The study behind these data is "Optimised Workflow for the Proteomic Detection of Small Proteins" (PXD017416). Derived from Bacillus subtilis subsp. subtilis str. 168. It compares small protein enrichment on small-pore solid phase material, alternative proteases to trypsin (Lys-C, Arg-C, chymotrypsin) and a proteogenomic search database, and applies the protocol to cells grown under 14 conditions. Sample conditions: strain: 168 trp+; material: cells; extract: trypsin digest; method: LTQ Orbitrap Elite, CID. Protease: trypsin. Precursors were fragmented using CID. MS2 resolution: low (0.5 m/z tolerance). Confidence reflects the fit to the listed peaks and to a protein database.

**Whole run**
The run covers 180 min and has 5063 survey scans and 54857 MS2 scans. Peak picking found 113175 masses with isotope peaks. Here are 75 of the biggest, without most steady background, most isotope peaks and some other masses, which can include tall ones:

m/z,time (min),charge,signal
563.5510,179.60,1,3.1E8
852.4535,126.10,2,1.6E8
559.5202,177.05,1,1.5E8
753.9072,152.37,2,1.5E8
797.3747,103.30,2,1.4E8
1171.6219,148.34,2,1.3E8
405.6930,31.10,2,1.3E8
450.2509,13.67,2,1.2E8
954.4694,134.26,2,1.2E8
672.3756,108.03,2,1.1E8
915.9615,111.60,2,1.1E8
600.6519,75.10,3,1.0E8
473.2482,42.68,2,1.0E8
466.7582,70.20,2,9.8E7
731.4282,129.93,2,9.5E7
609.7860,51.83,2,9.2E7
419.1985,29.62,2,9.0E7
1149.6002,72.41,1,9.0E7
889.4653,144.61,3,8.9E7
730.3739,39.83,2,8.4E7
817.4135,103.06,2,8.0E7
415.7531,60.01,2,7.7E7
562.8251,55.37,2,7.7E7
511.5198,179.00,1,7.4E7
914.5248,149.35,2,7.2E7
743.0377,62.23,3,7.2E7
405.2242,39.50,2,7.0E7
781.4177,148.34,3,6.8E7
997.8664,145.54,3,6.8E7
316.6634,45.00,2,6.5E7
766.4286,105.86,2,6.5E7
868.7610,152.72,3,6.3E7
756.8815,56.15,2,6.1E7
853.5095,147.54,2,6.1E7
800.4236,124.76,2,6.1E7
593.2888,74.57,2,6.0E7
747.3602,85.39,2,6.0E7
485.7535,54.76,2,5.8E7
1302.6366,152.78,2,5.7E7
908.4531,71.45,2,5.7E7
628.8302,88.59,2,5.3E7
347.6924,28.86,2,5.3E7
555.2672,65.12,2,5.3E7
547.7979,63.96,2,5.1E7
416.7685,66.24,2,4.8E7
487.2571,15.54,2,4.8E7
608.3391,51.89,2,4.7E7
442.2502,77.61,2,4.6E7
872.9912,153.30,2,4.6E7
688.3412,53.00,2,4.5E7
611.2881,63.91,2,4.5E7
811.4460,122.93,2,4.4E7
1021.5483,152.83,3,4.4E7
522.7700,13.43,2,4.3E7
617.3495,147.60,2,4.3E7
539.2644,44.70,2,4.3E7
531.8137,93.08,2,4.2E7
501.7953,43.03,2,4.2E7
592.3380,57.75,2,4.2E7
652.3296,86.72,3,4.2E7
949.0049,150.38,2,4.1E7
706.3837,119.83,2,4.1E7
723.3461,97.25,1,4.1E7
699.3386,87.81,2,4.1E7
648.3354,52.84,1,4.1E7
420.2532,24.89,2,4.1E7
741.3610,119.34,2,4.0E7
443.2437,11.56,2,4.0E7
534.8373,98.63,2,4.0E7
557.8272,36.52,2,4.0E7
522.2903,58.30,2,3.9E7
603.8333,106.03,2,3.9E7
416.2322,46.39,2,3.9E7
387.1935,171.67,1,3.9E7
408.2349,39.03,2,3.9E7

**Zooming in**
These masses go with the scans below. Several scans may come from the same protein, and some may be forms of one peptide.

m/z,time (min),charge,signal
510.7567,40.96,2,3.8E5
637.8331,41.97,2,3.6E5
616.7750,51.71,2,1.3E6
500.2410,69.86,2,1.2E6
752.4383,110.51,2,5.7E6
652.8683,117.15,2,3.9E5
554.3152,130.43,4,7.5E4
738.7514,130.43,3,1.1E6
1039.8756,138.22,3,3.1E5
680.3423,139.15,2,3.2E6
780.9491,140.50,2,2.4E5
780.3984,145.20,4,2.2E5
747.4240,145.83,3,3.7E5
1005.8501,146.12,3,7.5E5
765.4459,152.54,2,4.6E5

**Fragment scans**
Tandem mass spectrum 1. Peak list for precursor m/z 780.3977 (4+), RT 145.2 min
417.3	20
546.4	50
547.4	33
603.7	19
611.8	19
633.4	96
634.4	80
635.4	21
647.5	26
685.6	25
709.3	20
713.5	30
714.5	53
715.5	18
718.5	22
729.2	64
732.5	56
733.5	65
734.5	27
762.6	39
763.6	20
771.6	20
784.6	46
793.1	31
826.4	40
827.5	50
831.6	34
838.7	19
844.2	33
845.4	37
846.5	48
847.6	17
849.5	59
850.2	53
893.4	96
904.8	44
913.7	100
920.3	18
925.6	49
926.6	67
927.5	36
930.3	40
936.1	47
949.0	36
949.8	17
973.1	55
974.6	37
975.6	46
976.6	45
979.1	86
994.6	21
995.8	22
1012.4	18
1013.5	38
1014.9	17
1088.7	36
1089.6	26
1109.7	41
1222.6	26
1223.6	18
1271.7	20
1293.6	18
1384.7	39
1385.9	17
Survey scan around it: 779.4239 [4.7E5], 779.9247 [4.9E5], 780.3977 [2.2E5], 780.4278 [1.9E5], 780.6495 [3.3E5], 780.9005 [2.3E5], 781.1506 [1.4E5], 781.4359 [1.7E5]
Leading candidate: ALEQFELYDLAQIQSPVHVFN(+0.98)GLDDKK, probability 80%
From: Surfactin synthase thioesterase subunit (srfAD, Q08788), if the peptide is right
Fragment matches:
685.6	y12^2
729.2	y13^2
793.1	y14^2
849.5	y15^2
913.7	y16^2
949.0	y17^2
633.4	y17^3
709.3	y19^3
844.2	y22^3
893.4	y23^3
936.1	y24^3
979.1	y25^3
718.5	b6
994.6	b8
1109.7	b9
611.8	b10^2
1293.6	b11
647.5	b11^2
1222.6	b10 or b21^2

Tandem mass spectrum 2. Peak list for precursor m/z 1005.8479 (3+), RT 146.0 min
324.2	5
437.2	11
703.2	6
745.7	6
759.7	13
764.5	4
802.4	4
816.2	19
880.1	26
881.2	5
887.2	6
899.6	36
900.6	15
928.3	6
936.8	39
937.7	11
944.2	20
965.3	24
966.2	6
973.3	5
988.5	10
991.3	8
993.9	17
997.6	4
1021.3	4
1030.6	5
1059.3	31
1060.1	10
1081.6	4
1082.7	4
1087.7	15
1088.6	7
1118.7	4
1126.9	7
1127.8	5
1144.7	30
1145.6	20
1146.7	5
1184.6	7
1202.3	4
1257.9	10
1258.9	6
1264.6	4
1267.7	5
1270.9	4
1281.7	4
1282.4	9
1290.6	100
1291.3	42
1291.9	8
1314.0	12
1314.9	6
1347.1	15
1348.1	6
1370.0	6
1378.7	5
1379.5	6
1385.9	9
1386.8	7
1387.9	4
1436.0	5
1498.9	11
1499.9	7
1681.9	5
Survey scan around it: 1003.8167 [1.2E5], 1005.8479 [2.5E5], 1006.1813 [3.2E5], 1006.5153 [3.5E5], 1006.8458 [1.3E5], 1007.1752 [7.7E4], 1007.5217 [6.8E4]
Leading candidate: VSHLPDDQFLDHIIQLGGMPAELVENK, probability 99%
From: Surfactin synthase thioesterase subunit (srfAD, Q08788)
Fragment matches:
802.4	y7
899.6	y8
1030.6	y9
1087.7	y10
1144.7	y11
1257.9	y12
1385.9	y13
1498.9	y14
1126.9	y20^2
1290.6	y23^2
1347.1	y24^2
944.2	y25^3
324.2	b3
437.2	b4
764.5	b7
1267.7	b11
759.7	b13^2
816.2	b14^2
880.1	b15^2
936.8	b16^2
965.3	b17^2
993.9	b18^2
1059.3	b19^2
1314.0	b24^2
900.6	y8 13C
1088.6	y10 13C
1145.6	y11 13C
1258.9	y12 13C
1499.9	y14 13C

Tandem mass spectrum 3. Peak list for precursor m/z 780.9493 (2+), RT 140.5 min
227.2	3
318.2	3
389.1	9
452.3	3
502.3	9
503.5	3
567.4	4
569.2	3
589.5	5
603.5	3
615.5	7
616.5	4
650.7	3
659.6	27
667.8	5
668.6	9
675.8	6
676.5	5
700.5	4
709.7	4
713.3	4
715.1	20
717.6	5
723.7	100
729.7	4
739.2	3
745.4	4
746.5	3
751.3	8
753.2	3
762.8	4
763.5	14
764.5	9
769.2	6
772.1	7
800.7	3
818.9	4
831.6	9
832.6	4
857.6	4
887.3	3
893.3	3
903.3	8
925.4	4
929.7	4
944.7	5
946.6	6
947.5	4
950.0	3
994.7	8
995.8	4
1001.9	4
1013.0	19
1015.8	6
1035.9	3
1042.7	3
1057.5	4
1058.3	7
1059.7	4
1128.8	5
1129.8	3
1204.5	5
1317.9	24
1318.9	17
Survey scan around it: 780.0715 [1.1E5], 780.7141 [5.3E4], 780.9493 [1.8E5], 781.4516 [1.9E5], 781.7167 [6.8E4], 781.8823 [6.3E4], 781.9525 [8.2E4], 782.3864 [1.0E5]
Leading candidate: (+57.02)-IFAILNQHPIIQP, probability 70%
From: Surfactin synthase thioesterase subunit (srfAD, Q08788), if the peptide is right
Fragment matches:
567.4	y5
946.6	y8
1059.7	y9
318.2	b2
389.1	b3
502.3	b4
615.5	b5
729.7	b6
857.6	b7
994.7	b8
1317.9	b11
659.6	b11^2
723.7	b12^2
227.2	y2-17
452.3	y4-18
1042.7	y9-17
772.1	prec-18^2
947.5	y8 13C
995.8	b8 13C
1318.9	b11 13C

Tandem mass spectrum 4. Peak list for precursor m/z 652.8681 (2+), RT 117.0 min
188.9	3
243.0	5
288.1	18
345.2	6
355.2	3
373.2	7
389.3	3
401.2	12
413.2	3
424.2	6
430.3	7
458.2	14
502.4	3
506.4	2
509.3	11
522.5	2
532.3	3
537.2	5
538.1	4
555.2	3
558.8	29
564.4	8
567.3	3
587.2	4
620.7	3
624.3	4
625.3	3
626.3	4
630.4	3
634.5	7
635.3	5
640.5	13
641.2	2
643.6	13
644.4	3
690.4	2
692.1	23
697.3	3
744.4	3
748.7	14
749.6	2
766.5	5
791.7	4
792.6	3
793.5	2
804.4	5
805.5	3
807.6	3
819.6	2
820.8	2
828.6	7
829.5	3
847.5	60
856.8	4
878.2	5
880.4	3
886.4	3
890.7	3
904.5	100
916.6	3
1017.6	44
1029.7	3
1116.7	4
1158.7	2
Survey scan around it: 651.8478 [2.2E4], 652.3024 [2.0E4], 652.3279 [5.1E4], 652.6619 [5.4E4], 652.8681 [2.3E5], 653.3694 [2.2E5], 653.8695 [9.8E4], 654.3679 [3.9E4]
Leading candidate: GMVIGPTFLLEK, probability 99%
From: Cyclic pyranopterin monophosphate synthase (moaC, O05520)
Fragment matches:
389.3	y3
502.4	y4
847.5	y7
424.2	y7^2
904.5	y8
1017.6	y9
509.3	y9^2
1116.7	y10
558.8	y10^2
624.3	y11^2
288.1	b3
401.2	b4
458.2	b5
916.6	b9
1029.7	b10
1158.7	b11
537.2	b6-18
373.2	a4
430.3	a5
643.6	prec-18^2

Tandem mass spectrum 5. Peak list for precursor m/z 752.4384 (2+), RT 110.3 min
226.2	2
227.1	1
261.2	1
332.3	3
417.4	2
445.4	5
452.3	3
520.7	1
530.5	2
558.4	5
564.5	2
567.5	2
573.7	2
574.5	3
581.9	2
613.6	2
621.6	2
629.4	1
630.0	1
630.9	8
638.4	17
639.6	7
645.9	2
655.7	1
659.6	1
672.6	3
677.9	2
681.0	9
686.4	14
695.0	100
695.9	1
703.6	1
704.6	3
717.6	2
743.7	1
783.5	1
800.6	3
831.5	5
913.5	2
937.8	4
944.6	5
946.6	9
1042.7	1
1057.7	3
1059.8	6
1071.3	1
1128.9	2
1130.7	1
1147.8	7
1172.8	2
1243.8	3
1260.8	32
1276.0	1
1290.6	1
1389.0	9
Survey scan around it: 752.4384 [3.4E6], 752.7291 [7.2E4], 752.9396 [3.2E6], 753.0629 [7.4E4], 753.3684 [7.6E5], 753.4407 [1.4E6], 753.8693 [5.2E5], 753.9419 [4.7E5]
Leading candidate: IFAILNQHPIIQP, probability 99%
From: Surfactin synthase thioesterase subunit (srfAD, Q08788)
Fragment matches:
567.5	y5
704.6	y6
946.6	y8
1059.8	y9
332.3	b3
445.4	b4
558.4	b5
672.6	b6
800.6	b7
937.8	b8
1147.8	b10
574.5	b10^2
1260.8	b11
630.9	b11^2
1389.0	b12
695.0	b12^2
452.3	y4-18
417.4	a4

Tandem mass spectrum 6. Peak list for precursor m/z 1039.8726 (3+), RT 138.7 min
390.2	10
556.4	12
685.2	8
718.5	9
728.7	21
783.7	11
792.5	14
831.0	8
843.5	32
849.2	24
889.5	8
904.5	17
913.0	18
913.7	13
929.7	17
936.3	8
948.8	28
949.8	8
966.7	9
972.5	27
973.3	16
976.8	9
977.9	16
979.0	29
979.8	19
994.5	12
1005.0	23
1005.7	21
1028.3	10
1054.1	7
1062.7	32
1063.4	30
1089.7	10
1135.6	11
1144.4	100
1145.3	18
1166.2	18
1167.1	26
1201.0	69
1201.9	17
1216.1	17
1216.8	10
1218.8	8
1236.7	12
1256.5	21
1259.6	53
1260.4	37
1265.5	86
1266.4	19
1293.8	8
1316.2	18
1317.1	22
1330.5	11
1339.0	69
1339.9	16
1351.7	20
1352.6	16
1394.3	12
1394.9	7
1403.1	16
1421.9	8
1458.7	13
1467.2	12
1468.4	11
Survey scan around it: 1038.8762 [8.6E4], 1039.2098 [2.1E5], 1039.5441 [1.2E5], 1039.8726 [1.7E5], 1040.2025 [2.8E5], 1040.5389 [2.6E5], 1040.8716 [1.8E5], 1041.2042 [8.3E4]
Leading candidate: ALEQFELYDLAQIQSPVHVFNGLDDKK, probability 99%
From: Surfactin synthase thioesterase subunit (srfAD, Q08788)
Fragment matches:
390.2	y3
936.3	y8
728.7	y13^2
792.5	y14^2
849.2	y15^2
913.0	y16^2
948.8	y17^2
1005.0	y18^2
1062.7	y19^2
1144.4	y20^2
1201.0	y21^2
1265.5	y22^2
1339.0	y23^2
1403.1	y24^2
1467.2	y25^2
718.5	b6
994.5	b8
1293.8	b11
1421.9	b12
1351.7	y12-17
1352.6	y12-17 13C

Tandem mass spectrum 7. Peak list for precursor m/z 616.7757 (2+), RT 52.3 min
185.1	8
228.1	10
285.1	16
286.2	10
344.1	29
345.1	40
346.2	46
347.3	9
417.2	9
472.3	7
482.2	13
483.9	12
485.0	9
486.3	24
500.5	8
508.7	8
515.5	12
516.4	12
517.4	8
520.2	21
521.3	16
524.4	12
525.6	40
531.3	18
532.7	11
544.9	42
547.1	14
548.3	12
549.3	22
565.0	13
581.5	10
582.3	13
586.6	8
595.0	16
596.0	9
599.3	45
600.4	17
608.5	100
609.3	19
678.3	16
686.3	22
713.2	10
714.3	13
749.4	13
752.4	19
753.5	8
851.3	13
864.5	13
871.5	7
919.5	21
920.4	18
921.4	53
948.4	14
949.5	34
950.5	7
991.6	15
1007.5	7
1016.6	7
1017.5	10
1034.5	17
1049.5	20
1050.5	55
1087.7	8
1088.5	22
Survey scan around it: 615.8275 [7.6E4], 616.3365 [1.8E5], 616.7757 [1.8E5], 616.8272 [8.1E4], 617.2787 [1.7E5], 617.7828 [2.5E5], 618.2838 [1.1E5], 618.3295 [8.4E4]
Leading candidate: unknown

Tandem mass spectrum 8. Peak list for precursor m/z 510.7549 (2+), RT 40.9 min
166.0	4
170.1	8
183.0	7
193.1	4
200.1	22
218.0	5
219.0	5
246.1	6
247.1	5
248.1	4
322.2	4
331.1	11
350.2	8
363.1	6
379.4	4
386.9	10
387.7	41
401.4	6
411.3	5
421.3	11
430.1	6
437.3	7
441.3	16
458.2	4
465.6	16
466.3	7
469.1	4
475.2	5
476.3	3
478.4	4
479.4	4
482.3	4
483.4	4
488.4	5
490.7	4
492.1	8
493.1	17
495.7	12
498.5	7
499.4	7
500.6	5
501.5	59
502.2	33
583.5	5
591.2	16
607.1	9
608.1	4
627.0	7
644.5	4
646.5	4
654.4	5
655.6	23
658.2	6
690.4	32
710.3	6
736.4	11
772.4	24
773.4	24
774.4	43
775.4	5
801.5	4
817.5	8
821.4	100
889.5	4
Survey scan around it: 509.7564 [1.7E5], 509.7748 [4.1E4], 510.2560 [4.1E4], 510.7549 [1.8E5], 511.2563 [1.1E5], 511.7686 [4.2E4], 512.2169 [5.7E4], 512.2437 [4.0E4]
Leading candidate: AQMVDISEK, probability 90%
From: Cyclic pyranopterin monophosphate synthase (moaC, O05520)
Fragment matches:
363.1	y3
591.2	y5
690.4	y6
821.4	y7
475.2	y8^2
200.1	b2
331.1	b3
430.1	b4
458.2	y4-18
183.0	b2-17
501.5	prec-18^2

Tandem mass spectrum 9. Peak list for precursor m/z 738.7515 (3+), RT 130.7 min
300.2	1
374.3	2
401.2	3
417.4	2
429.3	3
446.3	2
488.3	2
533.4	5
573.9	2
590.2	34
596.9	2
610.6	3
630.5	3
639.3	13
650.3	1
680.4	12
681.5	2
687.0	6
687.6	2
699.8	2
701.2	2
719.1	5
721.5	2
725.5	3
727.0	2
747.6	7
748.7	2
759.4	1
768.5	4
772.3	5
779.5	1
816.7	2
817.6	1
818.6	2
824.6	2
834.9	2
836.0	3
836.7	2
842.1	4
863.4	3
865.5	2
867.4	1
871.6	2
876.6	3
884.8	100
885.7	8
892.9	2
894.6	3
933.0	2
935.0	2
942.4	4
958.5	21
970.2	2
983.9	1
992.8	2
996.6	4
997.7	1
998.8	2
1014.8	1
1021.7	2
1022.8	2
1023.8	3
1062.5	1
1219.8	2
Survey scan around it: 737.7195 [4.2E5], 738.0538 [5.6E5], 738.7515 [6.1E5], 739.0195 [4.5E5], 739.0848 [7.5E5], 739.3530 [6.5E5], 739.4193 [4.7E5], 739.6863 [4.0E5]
Leading candidate: EGIFPQAVIISAIQPPHIQR, probability 99%
From: Surfactin synthase thioesterase subunit (srfAD, Q08788)
Fragment matches:
747.6	y6
374.3	y6^2
573.9	y10^2
630.5	y11^2
687.0	y12^2
836.0	y15^2
884.8	y16^2
590.2	y16^3
958.5	y17^2
639.3	y17^3
748.7	y6 13C

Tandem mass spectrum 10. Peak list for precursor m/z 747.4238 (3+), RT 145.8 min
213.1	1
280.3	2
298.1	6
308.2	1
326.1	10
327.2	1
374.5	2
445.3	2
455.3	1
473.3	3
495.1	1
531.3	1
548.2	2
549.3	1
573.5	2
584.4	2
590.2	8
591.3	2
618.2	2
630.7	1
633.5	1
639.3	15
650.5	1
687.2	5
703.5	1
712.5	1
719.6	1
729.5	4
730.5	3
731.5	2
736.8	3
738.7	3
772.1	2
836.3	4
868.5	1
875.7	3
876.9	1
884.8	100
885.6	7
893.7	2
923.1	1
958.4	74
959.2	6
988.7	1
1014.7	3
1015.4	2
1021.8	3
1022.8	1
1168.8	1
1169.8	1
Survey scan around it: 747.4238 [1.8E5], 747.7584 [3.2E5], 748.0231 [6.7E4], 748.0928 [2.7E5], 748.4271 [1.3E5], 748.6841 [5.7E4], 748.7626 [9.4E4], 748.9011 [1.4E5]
Relative to scan 9, the neutral mass is about 26.02 Da heavier. The peaks in common include that scan's y6^2, y12^2, y15^2, y16^2, y16^3, y17^2 and y17^3.
Leading candidate: (+26.02)-EGIFPQAVIISAIQPPHIQR, probability 80%
From: Surfactin synthase thioesterase subunit (srfAD, Q08788), if the peptide is right
Fragment matches:
374.5	y6^2
687.2	y12^2
736.8	y13^2
772.1	y14^2
836.3	y15^2
884.8	y16^2
590.2	y16^3
958.4	y17^2
639.3	y17^3
1014.7	y18^2
326.1	b3
473.3	b4
729.5	y6-18
738.7	b14-18^2
298.1	a3
445.3	a4

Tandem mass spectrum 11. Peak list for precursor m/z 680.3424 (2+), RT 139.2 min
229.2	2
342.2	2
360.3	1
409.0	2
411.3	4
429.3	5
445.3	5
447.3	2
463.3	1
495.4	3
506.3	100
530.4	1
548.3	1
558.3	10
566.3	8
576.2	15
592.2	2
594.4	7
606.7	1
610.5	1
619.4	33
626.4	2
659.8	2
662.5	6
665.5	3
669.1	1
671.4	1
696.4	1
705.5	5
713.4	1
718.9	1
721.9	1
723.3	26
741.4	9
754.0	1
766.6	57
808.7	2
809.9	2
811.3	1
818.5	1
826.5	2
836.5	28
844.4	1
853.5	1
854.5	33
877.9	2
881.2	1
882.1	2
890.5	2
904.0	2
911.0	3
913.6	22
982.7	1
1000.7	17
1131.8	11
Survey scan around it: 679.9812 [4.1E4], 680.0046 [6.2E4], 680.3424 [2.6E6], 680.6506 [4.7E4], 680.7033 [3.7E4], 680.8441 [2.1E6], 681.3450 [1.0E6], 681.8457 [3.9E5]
Leading candidate: EVMSFFLPSFR, probability 99%
From: Surfactin synthase thioesterase subunit (srfAD, Q08788)
Fragment matches:
506.3	y4
619.4	y5
766.6	y6
913.6	y7
1000.7	y8
1131.8	y9
229.2	b2
447.3	b4
594.4	b5
741.4	b6
854.5	b7
342.2	b3-18
429.3	b4-18
723.3	b6-18
836.5	b7-18
826.5	a7

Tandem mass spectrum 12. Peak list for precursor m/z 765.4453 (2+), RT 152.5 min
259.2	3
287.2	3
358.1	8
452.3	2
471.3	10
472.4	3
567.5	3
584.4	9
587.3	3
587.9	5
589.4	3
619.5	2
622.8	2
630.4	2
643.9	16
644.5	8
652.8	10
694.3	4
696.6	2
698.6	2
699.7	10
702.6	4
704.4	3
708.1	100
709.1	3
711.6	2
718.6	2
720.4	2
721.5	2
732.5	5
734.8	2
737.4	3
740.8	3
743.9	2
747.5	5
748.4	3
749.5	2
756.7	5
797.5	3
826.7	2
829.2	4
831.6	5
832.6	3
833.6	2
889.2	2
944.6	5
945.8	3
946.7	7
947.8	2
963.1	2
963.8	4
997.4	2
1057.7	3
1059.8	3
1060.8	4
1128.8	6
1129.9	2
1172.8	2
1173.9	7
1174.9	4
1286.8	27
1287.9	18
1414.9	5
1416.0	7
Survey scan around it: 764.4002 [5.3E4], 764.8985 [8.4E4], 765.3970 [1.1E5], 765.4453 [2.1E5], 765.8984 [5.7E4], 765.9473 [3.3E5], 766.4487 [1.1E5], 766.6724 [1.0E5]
Compared with scan 5, the neutral mass is about 26.01 Da heavier. Recurring here: scan 5's y5, y6 and y9. Shifted by that mass: scan 5's b3 to 358.1, b4 to 471.3, b5 to 584.4, b6 to 698.6, b7 to 826.7.
Leading candidate: (+26.02)-IFAILNQHPIIQP, probability 85%
From: Surfactin synthase thioesterase subunit (srfAD, Q08788)
Fragment matches:
567.5	y5
704.4	y6
1059.8	y9
1172.8	y10
287.2	b2
358.1	b3
471.3	b4
584.4	b5
698.6	b6
826.7	b7
1060.8	b9
1173.9	b10
1286.8	b11
643.9	b11^2
1414.9	b12
708.1	b12^2
452.3	y4-18
259.2	a2
472.4	b4 13C
1174.9	b10 13C
1287.9	b11 13C

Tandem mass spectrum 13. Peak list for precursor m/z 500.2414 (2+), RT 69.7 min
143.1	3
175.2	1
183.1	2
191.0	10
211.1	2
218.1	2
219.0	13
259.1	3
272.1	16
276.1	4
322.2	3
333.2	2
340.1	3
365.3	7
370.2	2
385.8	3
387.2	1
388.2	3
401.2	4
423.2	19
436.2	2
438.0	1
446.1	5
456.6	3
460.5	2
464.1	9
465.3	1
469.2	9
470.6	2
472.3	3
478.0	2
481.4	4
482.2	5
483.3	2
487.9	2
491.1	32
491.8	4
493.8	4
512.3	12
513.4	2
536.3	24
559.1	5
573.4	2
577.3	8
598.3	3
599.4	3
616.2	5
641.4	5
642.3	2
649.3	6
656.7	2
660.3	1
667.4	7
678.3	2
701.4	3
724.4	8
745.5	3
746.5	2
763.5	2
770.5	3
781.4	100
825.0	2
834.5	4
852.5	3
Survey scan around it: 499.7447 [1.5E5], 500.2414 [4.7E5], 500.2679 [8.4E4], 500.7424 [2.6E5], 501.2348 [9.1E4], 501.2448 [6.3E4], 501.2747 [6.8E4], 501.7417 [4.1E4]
Leading candidate: SMGGMITFR, probability 99%
From: Surfactin synthase thioesterase subunit (srfAD, Q08788)
Fragment matches:
175.2	y1
322.2	y2
423.2	y3
536.3	y4
667.4	y5
724.4	y6
781.4	y7
219.0	b2
276.1	b3
333.2	b4
464.1	b5
577.3	b6
678.3	b7
763.5	y7-18
446.1	b5-18
660.3	b7-18
191.0	a2
491.1	prec-18^2

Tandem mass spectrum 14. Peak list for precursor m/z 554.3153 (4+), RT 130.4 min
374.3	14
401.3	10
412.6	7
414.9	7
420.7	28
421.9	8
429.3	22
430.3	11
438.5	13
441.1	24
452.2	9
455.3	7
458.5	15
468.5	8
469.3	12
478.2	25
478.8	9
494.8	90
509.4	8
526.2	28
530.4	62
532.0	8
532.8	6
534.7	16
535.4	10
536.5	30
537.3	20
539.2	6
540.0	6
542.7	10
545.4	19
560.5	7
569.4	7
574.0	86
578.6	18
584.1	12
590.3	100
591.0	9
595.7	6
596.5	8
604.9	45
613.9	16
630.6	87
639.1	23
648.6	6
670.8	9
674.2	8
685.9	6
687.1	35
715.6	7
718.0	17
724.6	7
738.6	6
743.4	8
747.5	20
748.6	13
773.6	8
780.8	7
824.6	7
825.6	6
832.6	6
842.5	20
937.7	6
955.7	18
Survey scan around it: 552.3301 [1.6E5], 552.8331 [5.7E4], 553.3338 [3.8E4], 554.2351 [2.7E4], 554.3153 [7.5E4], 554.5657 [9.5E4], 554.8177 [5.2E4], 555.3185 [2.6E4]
Same neutral mass as scan 9, in a different charge state and at about the same time. Recurring here: that scan's y6, y6^2, y10^2, y11^2, y12^2 and y16^3.
Leading candidate: EGIFPQAVIISAIQPPHIQR, probability 99%
From: Surfactin synthase thioesterase subunit (srfAD, Q08788)
Fragment matches:
747.5	y6
374.3	y6^2
438.5	y7^2
494.8	y8^2
530.4	y9^2
574.0	y10^2
630.6	y11^2
687.1	y12^2
590.3	y16^3
743.4	b7
842.5	b8
955.7	b9
578.6	b11^2
613.9	b12^2
536.5	y4-17
824.6	b8-18
604.9	b12-18^2

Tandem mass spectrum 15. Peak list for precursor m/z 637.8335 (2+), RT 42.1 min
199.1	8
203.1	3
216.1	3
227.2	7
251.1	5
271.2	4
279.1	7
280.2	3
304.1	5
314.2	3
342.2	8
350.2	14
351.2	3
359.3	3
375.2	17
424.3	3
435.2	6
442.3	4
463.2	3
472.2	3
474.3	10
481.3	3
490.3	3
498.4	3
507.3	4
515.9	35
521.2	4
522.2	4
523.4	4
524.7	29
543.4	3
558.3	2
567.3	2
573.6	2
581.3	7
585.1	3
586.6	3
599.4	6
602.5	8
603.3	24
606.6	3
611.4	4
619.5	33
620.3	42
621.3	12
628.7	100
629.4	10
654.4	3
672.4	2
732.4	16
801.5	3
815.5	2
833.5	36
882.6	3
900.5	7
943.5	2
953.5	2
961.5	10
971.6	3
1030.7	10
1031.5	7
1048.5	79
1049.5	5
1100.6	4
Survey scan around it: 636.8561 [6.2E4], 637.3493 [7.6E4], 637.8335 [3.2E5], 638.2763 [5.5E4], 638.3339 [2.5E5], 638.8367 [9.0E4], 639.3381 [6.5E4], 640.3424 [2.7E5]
Leading candidate: LLSQTEEVAER, probability 99%
From: Surfactin synthase thioesterase subunit (srfAD, Q08788)
Fragment matches:
304.1	y2
375.2	y3
474.3	y4
603.3	y5
732.4	y6
833.5	y7
961.5	y8
481.3	y8^2
1048.5	y9
524.7	y9^2
581.3	y10^2
227.2	b2
314.2	b3
442.3	b4
543.4	b5
672.4	b6
801.5	b7
900.5	b8
971.6	b9
1100.6	b10
815.5	y7-18
515.9	y9-18^2
424.3	b4-18
654.4	b6-18
953.5	b9-18
199.1	a2
628.7	prec-18^2
1049.5	y9 13C

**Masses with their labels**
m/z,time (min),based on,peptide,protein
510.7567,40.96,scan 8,AQMVDISEK,moaC
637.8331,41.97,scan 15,LLSQTEEVAER,srfAD
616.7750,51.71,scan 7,unknown,-
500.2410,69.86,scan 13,SMGGMITFR,srfAD
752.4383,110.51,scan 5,IFAILNQHPIIQP,srfAD
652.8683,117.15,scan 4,GMVIGPTFLLEK,moaC
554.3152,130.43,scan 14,EGIFPQAVIISAIQPPHIQR,srfAD
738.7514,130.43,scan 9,EGIFPQAVIISAIQPPHIQR,srfAD
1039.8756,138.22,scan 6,ALEQFELYDLAQIQSPVHVFNGLDDKK,srfAD
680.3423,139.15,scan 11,EVMSFFLPSFR,srfAD
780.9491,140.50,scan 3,(+57.02)-IFAILNQHPIIQP (uncertain),"srfAD, if the peptide is right"
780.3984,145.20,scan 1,ALEQFELYDLAQIQSPVHVFN(+0.98)GLDDKK (uncertain),"srfAD, if the peptide is right"
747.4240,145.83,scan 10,(+26.02)-EGIFPQAVIISAIQPPHIQR (uncertain),"srfAD, if the peptide is right"
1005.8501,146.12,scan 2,VSHLPDDQFLDHIIQLGGMPAELVENK,srfAD
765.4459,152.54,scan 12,(+26.02)-IFAILNQHPIIQP,srfAD

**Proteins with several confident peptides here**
- Scans 2, 5, 6, 9, 11, 12, 13, 14 and 15: 7 peptides of Surfactin synthase thioesterase subunit (srfAD, Q08788). These scans cover residues 86-94, 102-121, 124-161, 166-192 and 219-242 of its 242 residues. Scans 1, 3 and 10 may belong here too.
- Scans 4 and 8: 2 peptides of Cyclic pyranopterin monophosphate synthase (moaC, O05520). These scans cover residues 13-21 and 138-149 of its 170 residues.